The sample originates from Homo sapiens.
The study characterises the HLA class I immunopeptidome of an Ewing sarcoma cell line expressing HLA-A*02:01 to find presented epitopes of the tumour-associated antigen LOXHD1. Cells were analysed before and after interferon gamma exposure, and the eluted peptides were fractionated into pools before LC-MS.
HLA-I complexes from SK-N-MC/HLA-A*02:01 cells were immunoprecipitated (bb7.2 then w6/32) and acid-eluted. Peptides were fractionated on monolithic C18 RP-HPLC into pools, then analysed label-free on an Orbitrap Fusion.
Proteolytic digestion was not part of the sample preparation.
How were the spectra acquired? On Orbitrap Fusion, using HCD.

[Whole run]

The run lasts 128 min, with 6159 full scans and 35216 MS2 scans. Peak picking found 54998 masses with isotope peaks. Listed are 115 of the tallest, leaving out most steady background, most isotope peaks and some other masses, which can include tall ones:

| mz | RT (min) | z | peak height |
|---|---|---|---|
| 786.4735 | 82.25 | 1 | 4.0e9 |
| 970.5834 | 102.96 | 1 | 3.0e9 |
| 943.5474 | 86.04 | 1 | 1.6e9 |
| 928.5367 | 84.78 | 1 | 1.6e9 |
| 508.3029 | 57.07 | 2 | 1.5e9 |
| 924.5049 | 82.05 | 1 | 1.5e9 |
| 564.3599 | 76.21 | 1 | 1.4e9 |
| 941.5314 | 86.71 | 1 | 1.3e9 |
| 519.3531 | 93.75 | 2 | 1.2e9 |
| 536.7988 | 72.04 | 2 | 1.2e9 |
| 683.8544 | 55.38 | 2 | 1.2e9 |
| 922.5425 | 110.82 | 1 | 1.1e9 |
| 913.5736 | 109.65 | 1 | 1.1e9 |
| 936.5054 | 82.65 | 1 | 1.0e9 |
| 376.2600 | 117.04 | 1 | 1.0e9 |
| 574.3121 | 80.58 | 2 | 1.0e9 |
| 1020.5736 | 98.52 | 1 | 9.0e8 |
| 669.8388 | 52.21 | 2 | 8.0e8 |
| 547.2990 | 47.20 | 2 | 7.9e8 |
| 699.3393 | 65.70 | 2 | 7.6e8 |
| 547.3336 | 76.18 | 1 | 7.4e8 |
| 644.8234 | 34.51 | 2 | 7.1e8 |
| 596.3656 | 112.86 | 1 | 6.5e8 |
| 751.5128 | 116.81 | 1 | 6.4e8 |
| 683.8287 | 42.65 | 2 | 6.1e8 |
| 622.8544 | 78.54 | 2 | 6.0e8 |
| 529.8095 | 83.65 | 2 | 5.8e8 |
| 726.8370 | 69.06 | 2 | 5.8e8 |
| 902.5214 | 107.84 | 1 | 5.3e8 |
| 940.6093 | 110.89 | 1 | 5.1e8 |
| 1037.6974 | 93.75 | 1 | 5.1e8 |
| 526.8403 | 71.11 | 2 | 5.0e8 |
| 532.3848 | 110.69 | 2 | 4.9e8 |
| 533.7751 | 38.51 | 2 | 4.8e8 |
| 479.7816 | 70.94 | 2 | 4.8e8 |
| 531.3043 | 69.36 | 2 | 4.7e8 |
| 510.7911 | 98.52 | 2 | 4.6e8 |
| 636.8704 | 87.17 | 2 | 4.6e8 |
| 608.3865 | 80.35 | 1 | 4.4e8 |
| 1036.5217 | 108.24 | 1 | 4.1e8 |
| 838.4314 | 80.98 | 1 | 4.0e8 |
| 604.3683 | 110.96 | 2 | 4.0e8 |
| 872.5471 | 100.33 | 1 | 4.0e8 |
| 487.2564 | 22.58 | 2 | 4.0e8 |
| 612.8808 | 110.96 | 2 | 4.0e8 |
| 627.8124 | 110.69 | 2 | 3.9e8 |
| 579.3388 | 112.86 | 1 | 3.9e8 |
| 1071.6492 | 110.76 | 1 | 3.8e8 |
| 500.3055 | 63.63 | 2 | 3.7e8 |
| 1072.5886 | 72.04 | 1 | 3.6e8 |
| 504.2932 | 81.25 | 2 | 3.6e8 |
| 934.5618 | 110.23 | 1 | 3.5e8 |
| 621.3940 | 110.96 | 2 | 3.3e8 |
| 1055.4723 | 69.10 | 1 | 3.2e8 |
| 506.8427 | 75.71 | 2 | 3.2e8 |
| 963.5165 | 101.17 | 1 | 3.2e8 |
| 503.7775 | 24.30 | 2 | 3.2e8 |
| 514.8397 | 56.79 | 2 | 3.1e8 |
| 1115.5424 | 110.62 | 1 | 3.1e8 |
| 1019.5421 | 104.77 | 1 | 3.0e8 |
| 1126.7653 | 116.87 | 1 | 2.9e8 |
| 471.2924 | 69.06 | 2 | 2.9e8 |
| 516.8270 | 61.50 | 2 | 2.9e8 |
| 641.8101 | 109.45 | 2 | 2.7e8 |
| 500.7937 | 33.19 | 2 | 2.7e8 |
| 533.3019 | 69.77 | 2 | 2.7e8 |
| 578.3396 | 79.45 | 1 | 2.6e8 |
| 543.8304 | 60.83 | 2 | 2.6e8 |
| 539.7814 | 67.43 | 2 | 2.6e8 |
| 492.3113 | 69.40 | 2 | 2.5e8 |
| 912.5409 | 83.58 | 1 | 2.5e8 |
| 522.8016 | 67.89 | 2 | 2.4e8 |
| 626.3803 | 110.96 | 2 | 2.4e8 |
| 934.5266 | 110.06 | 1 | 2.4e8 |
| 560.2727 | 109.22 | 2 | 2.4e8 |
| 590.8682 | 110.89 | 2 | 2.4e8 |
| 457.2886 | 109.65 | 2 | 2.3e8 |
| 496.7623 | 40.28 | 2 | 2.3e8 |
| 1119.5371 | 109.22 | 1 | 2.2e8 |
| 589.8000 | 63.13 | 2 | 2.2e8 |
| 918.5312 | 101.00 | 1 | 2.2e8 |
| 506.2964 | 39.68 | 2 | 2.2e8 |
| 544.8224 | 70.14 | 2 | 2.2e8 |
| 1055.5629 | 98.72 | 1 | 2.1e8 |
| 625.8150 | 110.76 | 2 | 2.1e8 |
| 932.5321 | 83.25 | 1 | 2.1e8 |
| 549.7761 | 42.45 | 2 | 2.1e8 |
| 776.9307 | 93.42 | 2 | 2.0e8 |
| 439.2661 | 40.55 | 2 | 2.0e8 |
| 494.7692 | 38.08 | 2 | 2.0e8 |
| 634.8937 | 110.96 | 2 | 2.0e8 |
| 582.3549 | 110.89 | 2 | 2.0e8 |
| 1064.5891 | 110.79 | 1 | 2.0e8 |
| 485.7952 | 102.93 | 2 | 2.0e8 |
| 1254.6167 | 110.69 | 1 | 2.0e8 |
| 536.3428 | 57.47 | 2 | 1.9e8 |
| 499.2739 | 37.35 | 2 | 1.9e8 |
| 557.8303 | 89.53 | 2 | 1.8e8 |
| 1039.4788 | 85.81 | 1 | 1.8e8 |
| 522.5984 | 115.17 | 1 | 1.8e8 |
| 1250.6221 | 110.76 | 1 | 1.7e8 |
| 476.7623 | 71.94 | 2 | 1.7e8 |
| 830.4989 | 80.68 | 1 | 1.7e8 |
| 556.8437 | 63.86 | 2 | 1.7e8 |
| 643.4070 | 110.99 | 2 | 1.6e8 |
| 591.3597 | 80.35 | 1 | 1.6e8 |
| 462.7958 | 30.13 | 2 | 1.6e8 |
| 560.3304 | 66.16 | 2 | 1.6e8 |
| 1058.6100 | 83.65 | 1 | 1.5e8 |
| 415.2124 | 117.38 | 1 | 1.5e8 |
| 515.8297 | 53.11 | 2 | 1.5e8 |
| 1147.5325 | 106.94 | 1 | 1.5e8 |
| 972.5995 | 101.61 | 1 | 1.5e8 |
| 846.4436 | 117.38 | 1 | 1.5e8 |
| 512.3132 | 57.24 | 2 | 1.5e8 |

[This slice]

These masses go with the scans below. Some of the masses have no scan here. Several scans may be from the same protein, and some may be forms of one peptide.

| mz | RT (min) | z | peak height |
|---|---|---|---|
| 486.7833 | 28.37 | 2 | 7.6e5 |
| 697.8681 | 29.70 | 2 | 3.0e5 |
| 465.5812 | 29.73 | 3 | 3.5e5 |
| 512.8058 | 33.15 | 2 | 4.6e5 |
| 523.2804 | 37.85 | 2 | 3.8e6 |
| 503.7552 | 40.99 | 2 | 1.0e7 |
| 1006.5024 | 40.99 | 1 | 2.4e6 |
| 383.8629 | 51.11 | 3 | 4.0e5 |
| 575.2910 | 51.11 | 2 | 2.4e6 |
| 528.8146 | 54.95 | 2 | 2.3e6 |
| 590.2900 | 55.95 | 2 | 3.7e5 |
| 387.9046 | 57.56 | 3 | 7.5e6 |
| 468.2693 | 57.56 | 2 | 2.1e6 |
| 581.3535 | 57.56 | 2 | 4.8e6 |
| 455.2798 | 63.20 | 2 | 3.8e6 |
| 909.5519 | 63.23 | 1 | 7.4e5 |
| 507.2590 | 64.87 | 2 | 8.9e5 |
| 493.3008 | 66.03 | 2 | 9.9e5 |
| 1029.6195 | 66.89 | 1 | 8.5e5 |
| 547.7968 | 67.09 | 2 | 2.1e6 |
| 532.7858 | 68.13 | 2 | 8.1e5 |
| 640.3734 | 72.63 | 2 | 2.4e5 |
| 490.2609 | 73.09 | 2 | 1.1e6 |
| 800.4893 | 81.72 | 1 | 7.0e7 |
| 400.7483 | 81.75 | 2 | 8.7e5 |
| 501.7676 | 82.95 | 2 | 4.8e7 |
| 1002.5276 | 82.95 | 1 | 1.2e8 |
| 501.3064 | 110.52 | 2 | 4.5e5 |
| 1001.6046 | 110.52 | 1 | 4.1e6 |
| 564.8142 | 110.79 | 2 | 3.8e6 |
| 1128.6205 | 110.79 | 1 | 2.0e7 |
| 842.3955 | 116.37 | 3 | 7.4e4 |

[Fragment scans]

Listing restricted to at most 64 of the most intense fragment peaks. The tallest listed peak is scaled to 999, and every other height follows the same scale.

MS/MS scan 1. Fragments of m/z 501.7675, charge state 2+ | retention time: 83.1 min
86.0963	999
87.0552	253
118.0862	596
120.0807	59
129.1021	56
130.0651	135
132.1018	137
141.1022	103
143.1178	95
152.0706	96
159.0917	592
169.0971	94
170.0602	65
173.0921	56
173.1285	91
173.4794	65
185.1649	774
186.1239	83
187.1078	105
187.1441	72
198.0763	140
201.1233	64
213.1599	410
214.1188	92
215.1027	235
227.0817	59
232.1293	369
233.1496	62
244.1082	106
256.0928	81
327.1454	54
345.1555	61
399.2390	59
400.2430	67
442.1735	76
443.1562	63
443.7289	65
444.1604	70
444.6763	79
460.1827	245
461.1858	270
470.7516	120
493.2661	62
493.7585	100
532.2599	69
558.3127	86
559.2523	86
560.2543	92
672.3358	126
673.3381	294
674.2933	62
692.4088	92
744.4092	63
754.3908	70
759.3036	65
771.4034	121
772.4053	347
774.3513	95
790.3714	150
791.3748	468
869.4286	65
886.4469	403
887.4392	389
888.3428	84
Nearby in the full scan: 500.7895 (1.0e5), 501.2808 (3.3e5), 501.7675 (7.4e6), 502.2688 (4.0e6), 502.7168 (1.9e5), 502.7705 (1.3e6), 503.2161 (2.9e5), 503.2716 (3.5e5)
Fragment ions:
118.09 → y1+
232.13 → y2+
790.37 → y7+
213.16 → b2+
399.24 → b3+
672.34 → b6+
771.40 → b7+
214.12 → y2-H2O+
215.10 → y2-NH3+
185.16 → a2+
244.11 → int WG
327.15 → int WGT-H2O
345.16 → int WGT
460.18 → int WGTD
86.10 → imm L/I
87.06 → imm N
159.09 → imm W
Possible identities:
#1 VIWGTDVNV | very high

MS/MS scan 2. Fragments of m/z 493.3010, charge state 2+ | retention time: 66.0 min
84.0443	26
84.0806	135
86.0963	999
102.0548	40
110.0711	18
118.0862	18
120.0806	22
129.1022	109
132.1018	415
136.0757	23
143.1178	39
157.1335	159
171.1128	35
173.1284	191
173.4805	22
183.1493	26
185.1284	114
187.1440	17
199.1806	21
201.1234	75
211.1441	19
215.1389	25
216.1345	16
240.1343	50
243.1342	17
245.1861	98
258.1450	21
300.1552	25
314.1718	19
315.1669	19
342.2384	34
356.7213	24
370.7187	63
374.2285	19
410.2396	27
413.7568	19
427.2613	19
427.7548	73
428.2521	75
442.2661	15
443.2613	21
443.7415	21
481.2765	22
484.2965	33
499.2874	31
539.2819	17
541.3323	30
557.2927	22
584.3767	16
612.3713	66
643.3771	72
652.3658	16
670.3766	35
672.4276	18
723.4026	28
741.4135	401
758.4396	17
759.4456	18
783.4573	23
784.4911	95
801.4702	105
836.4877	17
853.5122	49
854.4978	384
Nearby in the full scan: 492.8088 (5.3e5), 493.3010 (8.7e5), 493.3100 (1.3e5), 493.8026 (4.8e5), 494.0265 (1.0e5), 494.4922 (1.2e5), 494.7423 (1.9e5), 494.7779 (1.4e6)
Fragment ions:
132.10 → y1+
245.19 → y2+
374.23 → y3+
672.43 → y6+
801.47 → y7+
185.13 → b2+
314.17 → b3+
442.27 → b4+
499.29 → b5+
612.37 → b6+
741.41 → b7+
854.50 → b8+
427.75 → b8++
783.46 → y7-H2O+
481.28 → b5-H2O+
723.40 → b7-H2O+
836.49 → b8-H2O+
157.13 → a2+
584.38 → a6+
484.30 → precursor-H2O++
143.12 → int GI-CO
171.11 → int GI
215.14 → int LE-CO
240.13 → int EK-H2O
243.13 → int LE
258.15 → int EK
300.16 → int GIE
315.17 → int EKG
428.25 → int LEKG
84.04 → imm E-H2O
84.08 → imm K-NH3
86.10 → imm L/I
102.05 → imm E
Possible identities:
#1 ALEKGIEIL | very high

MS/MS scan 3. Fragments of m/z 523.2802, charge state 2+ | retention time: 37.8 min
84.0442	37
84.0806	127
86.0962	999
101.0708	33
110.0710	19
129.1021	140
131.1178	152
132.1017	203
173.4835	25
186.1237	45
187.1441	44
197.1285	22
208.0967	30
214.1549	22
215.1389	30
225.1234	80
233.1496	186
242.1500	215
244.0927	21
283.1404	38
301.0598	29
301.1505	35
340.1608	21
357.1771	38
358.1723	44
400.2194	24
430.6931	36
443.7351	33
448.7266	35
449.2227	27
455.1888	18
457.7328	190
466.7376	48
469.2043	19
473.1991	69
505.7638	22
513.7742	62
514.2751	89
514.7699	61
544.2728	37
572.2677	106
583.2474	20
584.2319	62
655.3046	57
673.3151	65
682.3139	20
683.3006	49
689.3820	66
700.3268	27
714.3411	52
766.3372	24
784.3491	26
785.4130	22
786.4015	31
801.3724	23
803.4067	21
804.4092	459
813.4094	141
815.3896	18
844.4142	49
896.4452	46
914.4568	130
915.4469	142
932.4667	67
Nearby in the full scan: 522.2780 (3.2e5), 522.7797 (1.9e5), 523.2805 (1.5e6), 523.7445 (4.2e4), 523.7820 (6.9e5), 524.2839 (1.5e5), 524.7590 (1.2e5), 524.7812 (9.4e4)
Fragment ions:
132.10 → y1+
233.15 → y2+
689.38 → y7+
804.41 → y8+
932.47 → y9+
466.74 → y9++
242.15 → b2+
357.18 → b3+
714.34 → b7+
813.41 → b8+
914.46 → b9+
457.73 → b9++
215.14 → y2-H2O+
786.40 → y8-H2O+
915.45 → y9-NH3+
225.12 → b2-NH3+
896.45 → b9-H2O+
448.73 → b9-H2O++
449.22 → b9-NH3++
214.15 → a2+
785.41 → a8+
514.28 → precursor-H2O++
514.77 → precursor-NH3++
186.12 → int GK
244.09 → int QD
301.15 → int DGK
358.17 → int DGKG
400.22 → int KGDV
84.04 → imm Q-NH3
84.08 → imm K-NH3
86.10 → imm L/I
101.07 → imm Q
Possible identities:
#1 IQDGKGDVTI | very high

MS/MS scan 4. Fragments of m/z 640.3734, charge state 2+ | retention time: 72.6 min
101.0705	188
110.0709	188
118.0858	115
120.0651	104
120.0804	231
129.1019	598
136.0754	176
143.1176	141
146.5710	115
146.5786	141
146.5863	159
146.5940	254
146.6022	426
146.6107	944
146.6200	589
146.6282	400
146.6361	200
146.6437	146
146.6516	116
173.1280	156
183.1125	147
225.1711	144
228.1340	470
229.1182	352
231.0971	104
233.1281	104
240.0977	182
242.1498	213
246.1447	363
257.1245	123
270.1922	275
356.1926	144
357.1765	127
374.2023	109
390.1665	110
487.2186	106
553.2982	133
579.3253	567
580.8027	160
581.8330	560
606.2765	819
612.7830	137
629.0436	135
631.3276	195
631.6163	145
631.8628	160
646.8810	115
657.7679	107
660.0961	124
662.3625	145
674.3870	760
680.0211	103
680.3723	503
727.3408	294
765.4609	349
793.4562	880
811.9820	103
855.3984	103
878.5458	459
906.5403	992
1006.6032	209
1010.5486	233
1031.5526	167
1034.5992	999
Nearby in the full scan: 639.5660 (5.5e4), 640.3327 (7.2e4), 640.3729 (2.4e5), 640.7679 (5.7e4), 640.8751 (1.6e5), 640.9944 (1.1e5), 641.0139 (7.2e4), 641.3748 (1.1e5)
Fragment ions:
118.09 → y1+
246.14 → y2+
374.20 → y3+
1010.55 → y9+
270.19 → b2+
579.33 → b5+
680.37 → b6+
793.46 → b7+
906.54 → b8+
1034.60 → b9+
581.83 → b10++
228.13 → y2-H2O+
229.12 → y2-NH3+
356.19 → y3-H2O+
357.18 → y3-NH3+
662.36 → b6-H2O+
765.46 → a7+
878.55 → a8+
1006.60 → a9+
631.86 → precursor-NH3++
101.07 → imm Q
Possible identities:
#1 RLPPDTLLQQV | very high

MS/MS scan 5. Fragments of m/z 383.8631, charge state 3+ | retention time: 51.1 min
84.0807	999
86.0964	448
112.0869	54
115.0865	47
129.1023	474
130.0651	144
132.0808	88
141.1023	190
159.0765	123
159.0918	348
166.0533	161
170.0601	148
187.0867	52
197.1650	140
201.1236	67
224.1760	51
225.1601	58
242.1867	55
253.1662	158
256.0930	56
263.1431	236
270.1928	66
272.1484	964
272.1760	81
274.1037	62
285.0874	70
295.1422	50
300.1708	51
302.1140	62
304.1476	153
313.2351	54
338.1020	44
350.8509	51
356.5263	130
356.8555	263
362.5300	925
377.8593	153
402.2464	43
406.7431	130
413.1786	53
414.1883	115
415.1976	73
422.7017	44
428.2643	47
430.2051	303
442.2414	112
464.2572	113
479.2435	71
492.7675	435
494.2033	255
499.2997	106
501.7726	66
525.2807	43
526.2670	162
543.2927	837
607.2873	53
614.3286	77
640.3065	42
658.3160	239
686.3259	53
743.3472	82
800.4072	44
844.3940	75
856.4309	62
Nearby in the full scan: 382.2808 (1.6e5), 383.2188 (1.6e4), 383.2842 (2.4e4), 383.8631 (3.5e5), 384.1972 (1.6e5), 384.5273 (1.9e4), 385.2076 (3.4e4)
Fragment ions:
166.05 → y1+
338.10 → y3+
494.20 → y4+
607.29 → y5+
304.15 → y5++
242.19 → b2+
428.26 → b3+
543.29 → b4+
272.15 → b4++
406.74 → b6++
464.26 → b7++
492.77 → b8++
159.08 → y2-CH4SO+
274.10 → y3-CH4SO+
430.21 → y4-CH4SO+
295.14 → y5-H2O++
658.32 → y6-CH4SO+
844.39 → y7-CH4SO+
224.18 → b2-H2O+
225.16 → b2-NH3+
525.28 → b4-H2O+
526.27 → b4-NH3+
263.14 → b4-H2O++
362.53 → precursor-CH4SO+++
377.86 → precursor-H2O+++
270.19 → int IR
272.18 → int LW-CO
300.17 → int LW
302.11 → int WD
415.20 → int LWD
442.24 → int IRDG
84.08 → imm K-NH3
86.10 → imm L/I
112.09 → imm R-NH3
159.09 → imm W
Possible identities:
#1 KLWDIRDGM[Oxidation] | very high

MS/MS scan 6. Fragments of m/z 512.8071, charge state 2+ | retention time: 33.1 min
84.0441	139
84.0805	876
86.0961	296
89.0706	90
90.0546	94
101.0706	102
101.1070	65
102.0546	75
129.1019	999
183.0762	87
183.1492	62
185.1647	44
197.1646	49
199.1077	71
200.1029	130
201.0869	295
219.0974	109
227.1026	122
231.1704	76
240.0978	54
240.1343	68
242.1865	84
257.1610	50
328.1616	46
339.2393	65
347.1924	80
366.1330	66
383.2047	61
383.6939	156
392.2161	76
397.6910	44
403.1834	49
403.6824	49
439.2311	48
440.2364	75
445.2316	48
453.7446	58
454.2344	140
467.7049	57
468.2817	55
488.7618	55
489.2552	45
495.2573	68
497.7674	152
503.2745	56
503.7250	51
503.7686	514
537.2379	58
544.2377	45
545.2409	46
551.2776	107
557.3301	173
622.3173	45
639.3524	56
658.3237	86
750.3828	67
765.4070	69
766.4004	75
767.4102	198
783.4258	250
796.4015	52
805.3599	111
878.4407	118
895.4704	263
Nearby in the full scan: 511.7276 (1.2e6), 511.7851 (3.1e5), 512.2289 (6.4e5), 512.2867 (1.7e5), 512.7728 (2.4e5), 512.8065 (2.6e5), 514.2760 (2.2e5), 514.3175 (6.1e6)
Fragment ions:
90.05 → y1+
219.10 → y2+
347.19 → y3+
557.33 → y5+
783.43 → y7+
392.22 → y7++
242.19 → b2+
339.24 → b3+
468.28 → b4+
201.09 → y2-H2O+
765.41 → y7-H2O+
766.40 → y7-NH3+
101.11 → a1+
84.04 → imm E-H2O
84.08 → imm K-NH3
86.10 → imm L/I
102.05 → imm E
Possible identities:
#1 KIPEPIKEA | very high

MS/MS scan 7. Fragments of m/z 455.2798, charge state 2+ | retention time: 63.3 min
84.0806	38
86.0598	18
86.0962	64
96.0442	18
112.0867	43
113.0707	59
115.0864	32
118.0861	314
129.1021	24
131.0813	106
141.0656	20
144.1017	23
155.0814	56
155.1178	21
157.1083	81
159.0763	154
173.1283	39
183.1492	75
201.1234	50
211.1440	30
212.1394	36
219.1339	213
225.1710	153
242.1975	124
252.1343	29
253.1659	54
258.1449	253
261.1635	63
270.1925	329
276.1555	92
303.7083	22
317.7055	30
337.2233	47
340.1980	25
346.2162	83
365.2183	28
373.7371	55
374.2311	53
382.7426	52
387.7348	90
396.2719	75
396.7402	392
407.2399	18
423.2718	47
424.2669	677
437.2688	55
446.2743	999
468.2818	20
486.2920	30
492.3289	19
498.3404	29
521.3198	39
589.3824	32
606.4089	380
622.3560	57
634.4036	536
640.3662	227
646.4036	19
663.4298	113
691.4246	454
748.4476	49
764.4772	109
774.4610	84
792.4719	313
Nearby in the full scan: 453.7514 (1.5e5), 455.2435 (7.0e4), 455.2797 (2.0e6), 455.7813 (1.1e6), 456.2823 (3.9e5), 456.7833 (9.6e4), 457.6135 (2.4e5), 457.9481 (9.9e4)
Fragment ions:
118.09 → y1+
219.13 → y2+
276.16 → y3+
486.29 → y5+
640.37 → y7+
270.19 → b2+
424.27 → b4+
521.32 → b5+
261.16 → b5++
634.40 → b6+
317.71 → b6++
691.42 → b7+
346.22 → b7++
792.47 → b8+
396.74 → b8++
201.12 → y2-H2O+
258.14 → y3-H2O+
468.28 → y5-H2O+
622.36 → y7-H2O+
253.17 → b2-NH3+
407.24 → b4-NH3+
774.46 → b8-H2O+
387.73 → b8-H2O++
242.20 → a2+
396.27 → a4+
606.41 → a6+
663.43 → a7+
764.48 → a8+
446.27 → precursor-H2O++
131.08 → int GT-CO
141.07 → int GT-H2O
155.08 → int PG
159.08 → int GT
183.15 → int LP-CO
211.14 → int LP
252.13 → int PGP
365.22 → int LPGP
86.10 → imm L/I
112.09 → imm R-NH3
Possible identities:
#1 RLPGPLGTV | very high

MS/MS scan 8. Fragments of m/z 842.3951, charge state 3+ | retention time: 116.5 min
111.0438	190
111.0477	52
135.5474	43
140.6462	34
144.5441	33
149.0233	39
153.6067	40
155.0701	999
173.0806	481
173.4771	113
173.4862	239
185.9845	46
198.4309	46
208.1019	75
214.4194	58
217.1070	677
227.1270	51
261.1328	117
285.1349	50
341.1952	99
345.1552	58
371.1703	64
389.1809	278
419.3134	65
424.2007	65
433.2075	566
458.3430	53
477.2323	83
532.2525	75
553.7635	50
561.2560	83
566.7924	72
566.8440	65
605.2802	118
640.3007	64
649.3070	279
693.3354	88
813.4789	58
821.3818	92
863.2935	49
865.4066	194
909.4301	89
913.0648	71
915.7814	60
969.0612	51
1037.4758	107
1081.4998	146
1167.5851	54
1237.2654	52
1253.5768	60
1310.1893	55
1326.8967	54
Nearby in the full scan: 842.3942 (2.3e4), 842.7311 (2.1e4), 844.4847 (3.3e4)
Fragment ions: none made
Possible identities: no peptide assigned

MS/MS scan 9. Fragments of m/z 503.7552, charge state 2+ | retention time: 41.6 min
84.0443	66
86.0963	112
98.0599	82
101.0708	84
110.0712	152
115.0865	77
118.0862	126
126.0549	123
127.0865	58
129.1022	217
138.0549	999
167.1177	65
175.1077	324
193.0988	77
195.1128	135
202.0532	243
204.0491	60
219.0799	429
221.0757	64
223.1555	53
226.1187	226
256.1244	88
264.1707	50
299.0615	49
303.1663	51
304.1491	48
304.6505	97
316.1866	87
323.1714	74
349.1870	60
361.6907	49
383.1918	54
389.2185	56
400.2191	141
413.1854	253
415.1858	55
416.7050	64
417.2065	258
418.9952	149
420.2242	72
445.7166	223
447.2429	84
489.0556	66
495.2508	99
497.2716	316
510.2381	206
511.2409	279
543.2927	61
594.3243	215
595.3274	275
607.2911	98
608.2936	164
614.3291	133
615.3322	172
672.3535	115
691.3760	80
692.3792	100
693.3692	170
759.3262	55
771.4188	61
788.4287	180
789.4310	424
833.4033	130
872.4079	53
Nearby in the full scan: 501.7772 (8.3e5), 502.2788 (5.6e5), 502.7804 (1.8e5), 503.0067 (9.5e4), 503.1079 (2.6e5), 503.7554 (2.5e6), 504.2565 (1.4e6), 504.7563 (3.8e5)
Fragment ions:
118.09 → y1+
175.11 → y2+
303.17 → y3+
400.22 → y4+
497.27 → y5+
594.32 → y6+
691.38 → y7+
788.43 → y8+
219.08 → b2+
413.19 → b4+
510.24 → b5+
607.29 → b6+
383.19 → y4-NH3+
349.19 → b4-CH4SO+
543.29 → b6-CH4SO+
323.17 → int PPQ
389.22 → int PPPP
420.22 → int PPPQ
614.33 → int PPPPPQ
84.04 → imm Q-NH3
101.07 → imm Q
Possible identities:
#1 AM[Oxidation]PPPPPQGV | very high

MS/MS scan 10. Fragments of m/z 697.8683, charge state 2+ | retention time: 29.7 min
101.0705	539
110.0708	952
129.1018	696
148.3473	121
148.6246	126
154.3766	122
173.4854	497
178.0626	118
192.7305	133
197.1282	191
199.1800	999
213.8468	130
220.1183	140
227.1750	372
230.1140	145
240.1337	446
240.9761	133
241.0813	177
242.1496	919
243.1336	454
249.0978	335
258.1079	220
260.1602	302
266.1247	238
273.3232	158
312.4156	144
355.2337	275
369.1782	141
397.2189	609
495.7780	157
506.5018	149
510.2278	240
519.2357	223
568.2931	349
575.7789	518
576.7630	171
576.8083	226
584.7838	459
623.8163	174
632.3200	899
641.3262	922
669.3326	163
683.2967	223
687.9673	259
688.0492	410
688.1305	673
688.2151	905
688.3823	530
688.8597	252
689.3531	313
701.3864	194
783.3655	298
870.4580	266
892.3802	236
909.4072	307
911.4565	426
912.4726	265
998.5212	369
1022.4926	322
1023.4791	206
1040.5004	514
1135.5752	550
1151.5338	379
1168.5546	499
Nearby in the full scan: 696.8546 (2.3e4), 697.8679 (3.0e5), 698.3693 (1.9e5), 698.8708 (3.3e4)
Fragment ions:
260.16 → y2+
397.22 → y3+
783.37 → y6+
911.46 → y7+
1040.50 → y8+
1168.55 → y9+
584.78 → y9++
641.33 → y10++
227.18 → b2+
355.23 → b3+
870.46 → b7+
998.52 → b8+
1135.58 → b9+
568.29 → b9++
632.32 → b10++
242.15 → y2-H2O+
243.13 → y2-NH3+
1022.49 → y8-H2O+
1023.48 → y8-NH3+
1151.53 → y9-NH3+
575.78 → y9-H2O++
199.18 → a2+
688.86 → precursor-H2O++
689.35 → precursor-NH3++
230.11 → int QE-CO
258.11 → int QE
266.12 → int QH
101.07 → imm Q
110.07 → imm H
Possible identities:
#1 ILQEKEEQHQL | very high

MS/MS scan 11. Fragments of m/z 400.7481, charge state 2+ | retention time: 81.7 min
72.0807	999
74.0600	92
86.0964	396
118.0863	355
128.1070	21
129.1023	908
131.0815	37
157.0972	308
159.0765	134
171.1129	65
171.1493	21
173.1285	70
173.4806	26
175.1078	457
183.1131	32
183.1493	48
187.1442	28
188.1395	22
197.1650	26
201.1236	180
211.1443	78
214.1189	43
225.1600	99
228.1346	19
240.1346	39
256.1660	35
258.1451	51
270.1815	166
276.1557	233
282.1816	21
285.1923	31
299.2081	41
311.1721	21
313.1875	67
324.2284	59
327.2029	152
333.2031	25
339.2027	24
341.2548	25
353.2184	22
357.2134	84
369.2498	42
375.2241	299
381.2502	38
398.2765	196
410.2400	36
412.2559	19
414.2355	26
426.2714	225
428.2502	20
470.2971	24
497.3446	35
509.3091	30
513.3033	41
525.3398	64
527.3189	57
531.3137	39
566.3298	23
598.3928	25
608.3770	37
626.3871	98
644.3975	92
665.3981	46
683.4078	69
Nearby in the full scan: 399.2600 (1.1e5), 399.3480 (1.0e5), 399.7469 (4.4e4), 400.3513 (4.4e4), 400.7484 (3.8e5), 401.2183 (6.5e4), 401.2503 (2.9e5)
Fragment ions:
118.09 → y1+
175.11 → y2+
276.16 → y3+
375.22 → y4+
531.31 → y6+
644.40 → y7+
157.10 → b2+
270.18 → b3+
327.20 → b4+
426.27 → b5+
525.34 → b6+
626.39 → b7+
683.41 → b8+
258.15 → y3-H2O+
357.21 → y4-H2O+
513.30 → y6-H2O+
608.38 → b7-H2O+
665.40 → b8-H2O+
129.10 → a2+
299.21 → a4+
398.28 → a5+
497.34 → a6+
598.39 → a7+
131.08 → int TG-CO
159.08 → int TG
171.11 → int LG
173.13 → int VT-CO
183.11 → int VT-H2O
201.12 → int VT
256.17 → int GVV
369.25 → int VLGV
72.08 → imm V
74.06 → imm T
86.10 → imm L/I
Possible identities:
#1 GVLGVVTGV | very high

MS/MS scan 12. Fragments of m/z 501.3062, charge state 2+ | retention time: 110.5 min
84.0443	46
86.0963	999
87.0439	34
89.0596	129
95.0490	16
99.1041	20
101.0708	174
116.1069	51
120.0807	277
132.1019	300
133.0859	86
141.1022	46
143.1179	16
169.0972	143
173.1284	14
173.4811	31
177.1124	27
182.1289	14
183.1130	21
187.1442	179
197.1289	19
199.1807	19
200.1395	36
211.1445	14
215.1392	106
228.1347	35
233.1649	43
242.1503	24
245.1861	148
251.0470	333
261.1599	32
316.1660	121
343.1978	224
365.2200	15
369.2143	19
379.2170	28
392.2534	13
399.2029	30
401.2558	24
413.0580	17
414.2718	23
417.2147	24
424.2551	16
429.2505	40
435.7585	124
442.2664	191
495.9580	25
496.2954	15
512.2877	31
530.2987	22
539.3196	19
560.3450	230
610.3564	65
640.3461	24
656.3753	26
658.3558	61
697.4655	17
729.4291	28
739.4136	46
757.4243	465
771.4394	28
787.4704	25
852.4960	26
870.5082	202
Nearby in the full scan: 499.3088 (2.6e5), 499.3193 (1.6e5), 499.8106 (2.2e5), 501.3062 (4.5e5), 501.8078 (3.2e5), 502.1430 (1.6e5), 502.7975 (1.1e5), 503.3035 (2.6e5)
Fragment ions:
132.10 → y1+
245.19 → y2+
392.25 → y3+
560.35 → y5+
787.47 → y7+
215.14 → b2+
343.20 → b3+
442.27 → b4+
539.32 → b5+
610.36 → b6+
757.42 → b7+
870.51 → b8+
197.13 → b2-H2O+
424.26 → b4-H2O+
739.41 → b7-H2O+
852.50 → b8-H2O+
187.14 → a2+
414.27 → a4+
729.43 → a7+
141.10 → int PA-CO
169.10 → int PA
200.14 → int QV-CO
228.13 → int QV
233.16 → int FL-CO
242.15 → int LQ
261.16 → int FL
316.17 → int PAF
429.25 → int PAFL
84.04 → imm Q-NH3
86.10 → imm L/I
101.07 → imm Q
120.08 → imm F
Possible identities:
#1 TLQVPAFLL | very high

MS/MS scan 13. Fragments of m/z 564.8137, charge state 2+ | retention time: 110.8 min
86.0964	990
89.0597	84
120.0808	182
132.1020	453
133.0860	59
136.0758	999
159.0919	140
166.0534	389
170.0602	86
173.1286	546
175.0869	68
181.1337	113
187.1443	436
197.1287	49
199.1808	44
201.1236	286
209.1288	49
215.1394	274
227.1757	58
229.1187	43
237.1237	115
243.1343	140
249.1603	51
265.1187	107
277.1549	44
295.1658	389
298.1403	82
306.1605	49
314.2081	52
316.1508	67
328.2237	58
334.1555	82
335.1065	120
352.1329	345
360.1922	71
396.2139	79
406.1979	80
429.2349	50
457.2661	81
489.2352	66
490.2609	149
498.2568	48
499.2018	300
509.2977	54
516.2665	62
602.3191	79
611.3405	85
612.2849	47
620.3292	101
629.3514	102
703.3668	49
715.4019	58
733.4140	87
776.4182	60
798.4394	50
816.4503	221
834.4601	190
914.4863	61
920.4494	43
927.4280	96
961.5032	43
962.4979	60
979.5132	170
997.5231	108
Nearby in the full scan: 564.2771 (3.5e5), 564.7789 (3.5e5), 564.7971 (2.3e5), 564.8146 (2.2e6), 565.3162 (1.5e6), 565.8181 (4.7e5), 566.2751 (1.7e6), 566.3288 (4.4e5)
Fragment ions:
132.10 → y1+
295.17 → y2+
396.21 → y3+
509.30 → y4+
914.49 → y7+
215.14 → b2+
328.22 → b3+
457.27 → b4+
620.33 → b5+
733.41 → b6+
834.46 → b7+
997.52 → b8+
277.15 → y2-H2O+
197.13 → b2-H2O+
602.32 → b5-H2O+
715.40 → b6-H2O+
816.45 → b7-H2O+
979.51 → b8-H2O+
187.14 → a2+
199.18 → int IL-CO
227.18 → int IL
237.12 → int TY-CO
243.13 → int LE
265.12 → int TY
406.20 → int LEY
86.10 → imm L/I
136.08 → imm Y
Possible identities:
#1 TILEYLTYL | very high

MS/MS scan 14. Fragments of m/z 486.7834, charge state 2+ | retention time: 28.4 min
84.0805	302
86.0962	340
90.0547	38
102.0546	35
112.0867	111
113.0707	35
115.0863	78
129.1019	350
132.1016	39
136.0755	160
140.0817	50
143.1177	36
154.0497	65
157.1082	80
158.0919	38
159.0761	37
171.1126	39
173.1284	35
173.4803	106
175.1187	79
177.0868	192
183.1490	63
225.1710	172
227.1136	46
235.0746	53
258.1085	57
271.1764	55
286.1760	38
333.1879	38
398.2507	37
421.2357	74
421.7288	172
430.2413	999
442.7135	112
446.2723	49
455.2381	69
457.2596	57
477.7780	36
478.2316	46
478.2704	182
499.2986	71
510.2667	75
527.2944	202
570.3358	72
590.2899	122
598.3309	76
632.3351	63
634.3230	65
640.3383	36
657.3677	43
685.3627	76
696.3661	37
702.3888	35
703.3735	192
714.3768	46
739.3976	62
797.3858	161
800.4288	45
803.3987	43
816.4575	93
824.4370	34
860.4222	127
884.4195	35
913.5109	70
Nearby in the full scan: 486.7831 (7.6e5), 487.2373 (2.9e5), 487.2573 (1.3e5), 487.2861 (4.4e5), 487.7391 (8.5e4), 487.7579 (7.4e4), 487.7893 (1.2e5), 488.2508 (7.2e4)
Fragment ions:
132.10 → y1+
446.27 → y4+
632.34 → y6+
703.37 → y7+
816.46 → y8+
398.25 → b4+
527.29 → b5+
598.33 → b6+
685.36 → b7+
421.24 → b8++
271.18 → y2-NH3+
510.27 → b5-NH3+
824.44 → b8-NH3+
499.30 → a5+
570.34 → a6+
657.37 → a7+
477.78 → precursor-H2O++
478.27 → precursor-NH3++
258.11 → int AGE
86.10 → imm L/I
102.05 → imm E
112.09 → imm R-NH3
Possible identities:
#1 RIAGEASRL | very high
Probably co-isolated: SM[Oxidation]AKSLYSA (2+, m/z 487.24): y1+ 90.05, y2+ 177.09, b2+ 235.07, b6+ 634.32, y7+ 739.40, b7+ 797.39, b8+ 884.42

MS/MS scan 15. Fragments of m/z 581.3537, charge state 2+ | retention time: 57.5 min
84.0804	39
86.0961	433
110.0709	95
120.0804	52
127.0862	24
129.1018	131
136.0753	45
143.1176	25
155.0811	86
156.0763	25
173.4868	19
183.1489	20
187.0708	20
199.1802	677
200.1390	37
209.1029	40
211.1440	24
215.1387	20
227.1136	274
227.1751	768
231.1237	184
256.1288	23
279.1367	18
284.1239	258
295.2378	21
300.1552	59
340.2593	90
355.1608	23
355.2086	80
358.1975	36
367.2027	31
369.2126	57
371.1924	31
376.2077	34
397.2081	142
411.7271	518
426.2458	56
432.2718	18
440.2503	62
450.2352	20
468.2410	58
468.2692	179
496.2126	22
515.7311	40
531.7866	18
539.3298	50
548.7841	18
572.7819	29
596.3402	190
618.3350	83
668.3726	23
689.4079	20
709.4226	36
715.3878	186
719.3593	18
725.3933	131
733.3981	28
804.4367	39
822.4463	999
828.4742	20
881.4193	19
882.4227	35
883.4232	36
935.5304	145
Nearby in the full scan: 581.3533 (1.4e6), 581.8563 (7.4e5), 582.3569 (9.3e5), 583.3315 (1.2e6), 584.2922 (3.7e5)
Fragment ions:
227.11 → y2+
355.21 → y3+
426.25 → y4+
539.33 → y5+
668.37 → y6+
725.39 → y7+
822.45 → y8+
411.73 → y8++
935.53 → y9+
468.27 → y9++
227.18 → b2+
340.26 → b3+
209.10 → y2-H2O+
804.44 → y8-H2O+
199.18 → a2+
127.09 → int PG-CO
155.08 → int PG
183.15 → int LP-CO
187.07 → int GE
200.14 → int AK
211.14 → int LP
284.12 → int PGE
300.16 → int GEL
371.19 → int GELA
397.21 → int LPGE
596.34 → int PGELAK
84.08 → imm K-NH3
86.10 → imm L/I
110.07 → imm H
Possible identities:
#1 LLLPGELAKHA | very high

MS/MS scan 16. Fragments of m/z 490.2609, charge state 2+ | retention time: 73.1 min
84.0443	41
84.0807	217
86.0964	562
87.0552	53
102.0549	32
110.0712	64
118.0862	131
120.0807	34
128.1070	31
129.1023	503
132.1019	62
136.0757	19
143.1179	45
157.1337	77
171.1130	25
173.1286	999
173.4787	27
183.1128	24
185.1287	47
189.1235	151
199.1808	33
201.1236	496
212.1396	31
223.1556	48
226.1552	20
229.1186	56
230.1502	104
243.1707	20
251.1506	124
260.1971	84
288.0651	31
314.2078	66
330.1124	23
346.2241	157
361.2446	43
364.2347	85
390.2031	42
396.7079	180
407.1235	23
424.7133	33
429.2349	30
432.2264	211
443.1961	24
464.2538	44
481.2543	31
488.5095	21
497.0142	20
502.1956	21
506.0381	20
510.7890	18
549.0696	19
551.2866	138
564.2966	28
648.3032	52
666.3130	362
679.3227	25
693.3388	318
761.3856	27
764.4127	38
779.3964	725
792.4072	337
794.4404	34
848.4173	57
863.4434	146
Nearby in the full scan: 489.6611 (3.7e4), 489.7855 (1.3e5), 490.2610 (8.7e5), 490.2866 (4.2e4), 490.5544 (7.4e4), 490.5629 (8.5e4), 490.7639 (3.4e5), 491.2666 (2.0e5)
Fragment ions:
132.10 → y1+
260.20 → y2+
361.24 → y3+
464.25 → y4+
551.29 → y5+
666.31 → y6+
779.40 → y7+
390.20 → y7++
201.12 → b2+
314.21 → b3+
429.23 → b4+
848.42 → b8+
424.71 → b8++
243.17 → y2-NH3+
648.30 → y6-H2O+
761.39 → y7-H2O+
183.11 → b2-H2O+
173.13 → a2+
481.25 → precursor-H2O++
212.14 → int TK-H2O
229.12 → int LD
230.15 → int TK
407.12 → int DSCT
84.08 → imm K-NH3
86.10 → imm L/I
Possible identities:
#1 SLLDSCTKL | very high
Probably co-isolated: HLLPCEVAV (2+, m/z 490.77): y1+ 118.09, y2+ 189.12, b2+ 251.15, b3+ 364.23, b5+ 564.30, b6+ 693.34, b7+ 792.41, b8+ 863.44

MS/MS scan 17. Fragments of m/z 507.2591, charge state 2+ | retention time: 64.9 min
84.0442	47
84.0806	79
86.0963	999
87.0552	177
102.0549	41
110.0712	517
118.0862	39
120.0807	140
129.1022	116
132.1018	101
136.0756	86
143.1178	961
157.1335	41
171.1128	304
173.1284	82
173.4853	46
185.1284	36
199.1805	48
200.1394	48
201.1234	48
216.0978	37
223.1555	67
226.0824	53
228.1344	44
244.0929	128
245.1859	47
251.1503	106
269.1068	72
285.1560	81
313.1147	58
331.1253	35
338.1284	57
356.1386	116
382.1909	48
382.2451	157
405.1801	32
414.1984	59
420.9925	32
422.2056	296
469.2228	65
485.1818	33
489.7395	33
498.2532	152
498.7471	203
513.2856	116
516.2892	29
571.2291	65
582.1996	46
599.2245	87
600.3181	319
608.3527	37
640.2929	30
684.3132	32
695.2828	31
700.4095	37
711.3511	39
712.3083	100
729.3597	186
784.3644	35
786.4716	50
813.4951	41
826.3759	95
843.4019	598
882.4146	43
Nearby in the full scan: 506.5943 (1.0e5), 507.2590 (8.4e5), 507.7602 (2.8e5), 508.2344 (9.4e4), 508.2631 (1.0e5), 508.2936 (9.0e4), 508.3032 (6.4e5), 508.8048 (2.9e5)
Fragment ions:
132.10 → y1+
245.19 → y2+
382.25 → y3+
513.29 → y4+
600.32 → y5+
729.36 → y6+
843.40 → y7+
422.21 → y7++
171.11 → b2+
285.16 → b3+
414.20 → b4+
882.41 → b8+
711.35 → y6-H2O+
826.38 → y7-NH3+
143.12 → a2+
498.25 → precursor-H2O++
498.75 → precursor-NH3++
200.14 → int LN-CO
216.10 → int NE-CO
223.16 → int HL-CO
226.08 → int NE-H2O
228.13 → int LN
244.09 → int NE
251.15 → int HL
269.11 → int MH
313.11 → int NES-H2O
331.13 → int NES
338.13 → int SMH-H2O
356.14 → int SMH
382.19 → int MHL
469.22 → int SMHL
485.18 → int ESMH
84.04 → imm E-H2O
86.10 → imm L/I
87.06 → imm N
102.05 → imm E
110.07 → imm H
Possible identities:
#1 GLNESMHLI | very high

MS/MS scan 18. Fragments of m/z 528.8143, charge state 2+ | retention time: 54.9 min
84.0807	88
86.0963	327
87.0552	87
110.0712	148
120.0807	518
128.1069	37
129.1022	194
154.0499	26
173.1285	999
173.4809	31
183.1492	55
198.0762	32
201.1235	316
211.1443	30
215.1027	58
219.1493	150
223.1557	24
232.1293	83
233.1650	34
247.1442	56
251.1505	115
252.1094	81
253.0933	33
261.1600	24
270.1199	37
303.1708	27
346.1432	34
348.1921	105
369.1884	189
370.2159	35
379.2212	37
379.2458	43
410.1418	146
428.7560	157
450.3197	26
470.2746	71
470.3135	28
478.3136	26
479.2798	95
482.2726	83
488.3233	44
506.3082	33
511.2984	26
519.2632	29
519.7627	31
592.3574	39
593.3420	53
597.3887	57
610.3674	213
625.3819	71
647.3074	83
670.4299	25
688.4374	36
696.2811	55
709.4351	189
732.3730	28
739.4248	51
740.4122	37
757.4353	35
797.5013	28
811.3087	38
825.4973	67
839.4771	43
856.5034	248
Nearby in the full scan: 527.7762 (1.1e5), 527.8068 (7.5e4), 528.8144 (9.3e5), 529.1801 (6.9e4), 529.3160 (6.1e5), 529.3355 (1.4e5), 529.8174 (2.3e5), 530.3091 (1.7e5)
Fragment ions:
232.13 → y2+
369.19 → y3+
482.27 → y4+
610.37 → y5+
709.44 → y6+
856.50 → y7+
428.76 → y7++
201.12 → b2+
348.19 → b3+
688.44 → b6+
825.50 → b7+
470.27 → b8++
215.10 → y2-NH3+
593.34 → y5-NH3+
839.48 → y7-NH3+
670.43 → b6-H2O+
173.13 → a2+
797.50 → a7+
219.15 → int FV-CO
223.16 → int LH-CO
233.17 → int LF-CO
247.14 → int FV
251.15 → int LH
252.11 → int HN
261.16 → int LF
379.25 → int KLH
478.31 → int VKLH
488.32 → int LFVK
84.08 → imm K-NH3
86.10 → imm L/I
87.06 → imm N
110.07 → imm H
120.08 → imm F
Possible identities:
#1 SLFVKLHNV | very high

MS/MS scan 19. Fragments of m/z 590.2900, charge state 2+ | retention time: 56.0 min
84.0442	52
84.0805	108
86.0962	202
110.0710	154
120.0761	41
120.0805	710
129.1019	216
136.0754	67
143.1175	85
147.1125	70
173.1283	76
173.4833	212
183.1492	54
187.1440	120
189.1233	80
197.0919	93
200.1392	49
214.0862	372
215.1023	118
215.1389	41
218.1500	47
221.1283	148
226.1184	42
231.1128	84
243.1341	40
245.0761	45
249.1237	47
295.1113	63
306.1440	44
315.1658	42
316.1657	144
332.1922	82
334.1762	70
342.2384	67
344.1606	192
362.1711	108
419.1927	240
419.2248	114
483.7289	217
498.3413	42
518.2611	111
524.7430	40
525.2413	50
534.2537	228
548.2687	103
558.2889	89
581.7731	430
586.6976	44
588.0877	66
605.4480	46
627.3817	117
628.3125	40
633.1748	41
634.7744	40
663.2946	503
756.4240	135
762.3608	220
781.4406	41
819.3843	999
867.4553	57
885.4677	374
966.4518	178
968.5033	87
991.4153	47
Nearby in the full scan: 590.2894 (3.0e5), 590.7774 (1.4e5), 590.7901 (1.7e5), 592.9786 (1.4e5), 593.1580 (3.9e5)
Fragment ions:
342.24 → y3+
498.34 → y4+
627.38 → y5+
756.42 → y6+
885.47 → y7+
295.11 → b2+
524.74 → b8++
867.46 → y7-H2O+
968.50 → y8-CH4SO+
231.11 → b2-CH4SO+
558.29 → precursor-CH4SO++
581.77 → precursor-NH3++
84.04 → imm E-H2O
86.10 → imm L/I
120.08 → imm F
525.24 → b8++ M+1
Possible identities:
#1 FM[Oxidation]EEERPLL | very high

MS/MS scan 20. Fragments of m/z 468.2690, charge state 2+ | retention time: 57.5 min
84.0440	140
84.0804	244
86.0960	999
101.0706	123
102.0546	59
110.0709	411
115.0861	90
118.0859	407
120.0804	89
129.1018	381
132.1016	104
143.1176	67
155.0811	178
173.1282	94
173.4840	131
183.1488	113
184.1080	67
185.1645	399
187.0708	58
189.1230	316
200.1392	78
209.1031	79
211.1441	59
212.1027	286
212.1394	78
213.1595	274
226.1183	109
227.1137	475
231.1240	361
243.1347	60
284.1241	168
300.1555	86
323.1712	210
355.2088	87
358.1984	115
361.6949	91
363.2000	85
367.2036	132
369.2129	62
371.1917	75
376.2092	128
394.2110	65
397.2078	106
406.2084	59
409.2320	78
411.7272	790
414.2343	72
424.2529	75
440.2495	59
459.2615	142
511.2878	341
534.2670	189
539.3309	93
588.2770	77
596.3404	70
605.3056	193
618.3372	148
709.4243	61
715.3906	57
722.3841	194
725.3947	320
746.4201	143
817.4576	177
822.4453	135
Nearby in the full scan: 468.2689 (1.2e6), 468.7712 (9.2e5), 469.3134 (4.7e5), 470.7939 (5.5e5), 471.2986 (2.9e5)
Compared with scan 15, this peptide measures about 226.17 Da lighter. Recurring here: scan 15's y2+, y3+, y5+, y7+, y8+ and y8++.
Fragment ions:
227.11 → y2+
355.21 → y3+
539.33 → y5+
725.39 → y7+
363.20 → y7++
822.45 → y8+
411.73 → y8++
211.14 → b2+
397.21 → b4+
709.42 → b7+
209.10 → y2-H2O+
183.15 → a2+
369.21 → a4+
459.26 → precursor-H2O++
284.12 → int PGE
300.16 → int GEL
371.19 → int GELA
596.34 → int PGELAK
84.04 → imm E-H2O
84.08 → imm K-NH3
86.10 → imm L/I
102.05 → imm E
110.07 → imm H
Possible identities:
#1 LPGELAKHA | very high
Probably co-isolated: VLPNPPQAV (2+, m/z 467.77): y1+ 118.09, y2+ 189.12, b2+ 213.16, y4+ 414.23, b4+ 424.25, y5+ 511.29, y7+ 722.38, b7+ 746.42, b8+ 817.46

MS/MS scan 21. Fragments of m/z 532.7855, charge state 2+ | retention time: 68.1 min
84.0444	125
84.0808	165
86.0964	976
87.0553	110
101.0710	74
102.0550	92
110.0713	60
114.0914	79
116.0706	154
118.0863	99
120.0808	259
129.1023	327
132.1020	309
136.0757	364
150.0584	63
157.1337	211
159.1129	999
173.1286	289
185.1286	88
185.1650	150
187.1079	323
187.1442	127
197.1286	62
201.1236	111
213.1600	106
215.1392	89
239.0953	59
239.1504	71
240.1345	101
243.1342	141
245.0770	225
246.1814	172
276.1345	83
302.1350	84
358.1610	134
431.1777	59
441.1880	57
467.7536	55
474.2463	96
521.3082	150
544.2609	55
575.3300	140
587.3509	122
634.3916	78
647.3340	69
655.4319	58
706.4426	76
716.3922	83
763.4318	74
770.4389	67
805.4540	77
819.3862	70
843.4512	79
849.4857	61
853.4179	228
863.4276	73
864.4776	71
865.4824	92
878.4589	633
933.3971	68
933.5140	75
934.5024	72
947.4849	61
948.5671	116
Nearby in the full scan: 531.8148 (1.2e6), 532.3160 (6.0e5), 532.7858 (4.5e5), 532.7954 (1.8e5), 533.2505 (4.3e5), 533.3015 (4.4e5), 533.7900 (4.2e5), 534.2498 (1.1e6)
Fragment ions:
118.09 → y1+
246.18 → y2+
521.31 → y4+
634.39 → y5+
763.43 → y6+
878.46 → y7+
187.11 → b2+
302.14 → b3+
431.18 → b4+
544.26 → b5+
819.39 → b7+
947.48 → b8+
474.25 → b8++
159.11 → a2+
215.14 → int EL-CO
243.13 → int EL
245.08 → int DE
276.13 → int FQ
358.16 → int DEL
84.04 → imm E-H2O
84.08 → imm K-NH3
86.10 → imm L/I
101.07 → imm Q
102.06 → imm E
120.08 → imm F
Possible identities:
#1 SVDELFQKV | very high

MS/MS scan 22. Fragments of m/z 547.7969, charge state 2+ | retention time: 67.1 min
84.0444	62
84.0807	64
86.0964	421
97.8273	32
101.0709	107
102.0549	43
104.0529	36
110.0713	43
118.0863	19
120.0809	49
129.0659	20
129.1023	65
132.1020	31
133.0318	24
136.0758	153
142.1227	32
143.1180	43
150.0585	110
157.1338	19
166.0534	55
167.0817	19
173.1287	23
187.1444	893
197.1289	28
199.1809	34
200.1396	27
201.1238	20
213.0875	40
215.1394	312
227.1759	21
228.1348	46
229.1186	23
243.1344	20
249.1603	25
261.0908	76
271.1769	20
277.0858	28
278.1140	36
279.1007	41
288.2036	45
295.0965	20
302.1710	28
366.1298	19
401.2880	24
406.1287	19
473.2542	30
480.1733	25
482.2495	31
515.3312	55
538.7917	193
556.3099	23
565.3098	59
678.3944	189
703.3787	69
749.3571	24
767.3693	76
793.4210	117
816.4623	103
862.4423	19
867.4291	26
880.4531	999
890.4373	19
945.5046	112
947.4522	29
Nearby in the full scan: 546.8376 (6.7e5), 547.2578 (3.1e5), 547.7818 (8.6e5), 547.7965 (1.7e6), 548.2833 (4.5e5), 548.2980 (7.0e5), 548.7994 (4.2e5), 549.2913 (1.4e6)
Fragment ions:
132.10 → y1+
565.31 → y4+
793.42 → y6+
880.45 → y7+
215.14 → b2+
302.17 → b3+
482.25 → b8++
862.44 → y7-H2O+
197.13 → b2-H2O+
187.14 → a2+
538.79 → precursor-H2O++
173.13 → int LS-CO
201.12 → int LS
229.12 → int EV
84.04 → imm E-H2O
86.10 → imm L/I
102.05 → imm E
136.08 → imm Y
Possible identities:
#1 TLSEVNRYL | very high
Probably co-isolated: KINEAFIEM (2+, m/z 547.78): y1+ 150.06, y2+ 279.10, b5+ 556.31, b6+ 703.38, b7+ 816.46, b8+ 945.50

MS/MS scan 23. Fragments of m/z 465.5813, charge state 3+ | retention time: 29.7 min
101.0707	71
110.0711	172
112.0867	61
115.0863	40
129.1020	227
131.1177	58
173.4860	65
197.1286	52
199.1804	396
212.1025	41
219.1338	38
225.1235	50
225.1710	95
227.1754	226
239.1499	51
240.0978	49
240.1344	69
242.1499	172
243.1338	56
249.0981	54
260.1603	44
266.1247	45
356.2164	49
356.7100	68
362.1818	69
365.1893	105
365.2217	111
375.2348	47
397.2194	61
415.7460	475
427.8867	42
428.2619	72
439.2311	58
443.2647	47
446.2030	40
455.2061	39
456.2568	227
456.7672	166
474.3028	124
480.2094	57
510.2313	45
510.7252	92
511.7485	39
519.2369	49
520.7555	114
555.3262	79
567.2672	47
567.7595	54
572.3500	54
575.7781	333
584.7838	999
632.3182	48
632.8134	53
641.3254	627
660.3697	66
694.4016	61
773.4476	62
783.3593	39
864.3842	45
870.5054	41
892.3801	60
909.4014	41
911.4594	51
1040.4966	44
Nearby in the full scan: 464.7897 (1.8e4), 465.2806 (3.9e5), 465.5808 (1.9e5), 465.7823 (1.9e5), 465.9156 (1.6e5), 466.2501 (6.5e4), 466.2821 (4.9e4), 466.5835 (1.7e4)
Same neutral mass as scan 10, in a different charge state and at about the same time. Recurring here: that scan's b10++, y2+, y3+, y6+, y7+, y8+, y9++ and y10++.
Fragment ions:
260.16 → y2+
397.22 → y3+
783.36 → y6+
911.46 → y7+
1040.50 → y8+
520.76 → y8++
584.78 → y9++
641.33 → y10++
427.89 → y10+++
227.18 → b2+
632.32 → b10++
242.15 → y2-H2O+
243.13 → y2-NH3+
511.75 → y8-H2O++
575.78 → y9-H2O++
632.81 → y10-NH3++
199.18 → a2+
266.12 → int QH
101.07 → imm Q
110.07 → imm H
Possible identities:
#1 ILQEKEEQHQL | very high

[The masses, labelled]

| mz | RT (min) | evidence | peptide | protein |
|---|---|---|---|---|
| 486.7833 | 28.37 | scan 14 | RIAGEASRL | H2BC5 (or a close relative) |
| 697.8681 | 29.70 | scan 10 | ILQEKEEQHQL | EIF3A |
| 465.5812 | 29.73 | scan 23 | ILQEKEEQHQL | EIF3A |
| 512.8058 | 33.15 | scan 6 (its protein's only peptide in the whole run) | KIPEPIKEA | CUX1 (rests on one peptide) |
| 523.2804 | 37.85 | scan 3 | IQDGKGDVTI | CCT4 |
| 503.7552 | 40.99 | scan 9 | AM[Oxidation]PPPPPQGV | RAD21 |
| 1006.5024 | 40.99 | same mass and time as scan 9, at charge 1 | AM[Oxidation]PPPPPQGV | RAD21 |
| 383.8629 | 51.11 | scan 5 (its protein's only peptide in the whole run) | KLWDIRDGM[Oxidation] | GNB4 (rests on one peptide) |
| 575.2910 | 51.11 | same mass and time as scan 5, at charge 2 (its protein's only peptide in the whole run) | KLWDIRDGM[Oxidation] | GNB4 (rests on one peptide) |
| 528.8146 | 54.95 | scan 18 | SLFVKLHNV | INTS8 |
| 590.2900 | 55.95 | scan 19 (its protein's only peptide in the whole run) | FM[Oxidation]EEERPLL | NRG1 (rests on one peptide) |
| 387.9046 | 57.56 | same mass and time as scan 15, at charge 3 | LLLPGELAKHA | H2BC5 (or a close relative) |
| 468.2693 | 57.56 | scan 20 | LPGELAKHA | H2BC5 (or a close relative) |
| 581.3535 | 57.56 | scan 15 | LLLPGELAKHA | H2BC5 (or a close relative) |
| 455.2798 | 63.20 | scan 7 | RLPGPLGTV | PARP10 |
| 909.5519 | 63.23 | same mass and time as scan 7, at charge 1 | RLPGPLGTV | PARP10 |
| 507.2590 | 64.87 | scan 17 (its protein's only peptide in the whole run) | GLNESMHLI | UBE3B (rests on one peptide) |
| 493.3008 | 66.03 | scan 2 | ALEKGIEIL | CCT4 |
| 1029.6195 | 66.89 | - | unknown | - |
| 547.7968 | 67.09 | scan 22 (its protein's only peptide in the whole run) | TLSEVNRYL | ECT2L (rests on one peptide) |
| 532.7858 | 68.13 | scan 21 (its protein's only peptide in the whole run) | SVDELFQKV | RAB24 (rests on one peptide) |
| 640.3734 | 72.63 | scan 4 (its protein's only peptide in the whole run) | RLPPDTLLQQV | RFNG (rests on one peptide) |
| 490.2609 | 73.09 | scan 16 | SLLDSCTKL | CCT4 |
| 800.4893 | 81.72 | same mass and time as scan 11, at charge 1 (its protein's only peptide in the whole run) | GVLGVVTGV | MOCS3 (rests on one peptide) |
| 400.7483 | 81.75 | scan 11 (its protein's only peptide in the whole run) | GVLGVVTGV | MOCS3 (rests on one peptide) |
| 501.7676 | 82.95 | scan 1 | VIWGTDVNV | MCM4 |
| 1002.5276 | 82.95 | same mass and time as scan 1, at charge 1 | VIWGTDVNV | MCM4 |
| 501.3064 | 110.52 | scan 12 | TLQVPAFLL | INTS8 |
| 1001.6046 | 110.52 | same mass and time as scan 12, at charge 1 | TLQVPAFLL | INTS8 |
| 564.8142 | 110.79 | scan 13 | TILEYLTYL | INTS8 |
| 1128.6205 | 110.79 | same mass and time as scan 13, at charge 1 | TILEYLTYL | INTS8 |
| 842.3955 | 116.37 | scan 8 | unknown | - |

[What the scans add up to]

- Scans 2, 3 and 16: 3 peptides of T-complex protein 1 subunit delta (CCT4, P50991). These scans cover residues 61-70, 115-123 and 140-148 of its 539 residues.
- Scans 12, 13 and 18: 3 peptides of Integrator complex subunit 8 (INTS8, Q75QN2). These scans cover residues 677-685, 775-783 and 936-944 of its 995 residues.
- Scans 14, 15 and 20: 3 peptides of Histone H2B type 1-D (H2BC5, P58876). These scans cover residues 73-81 and 101-111 of its 126 residues. Each could also come from a close relative.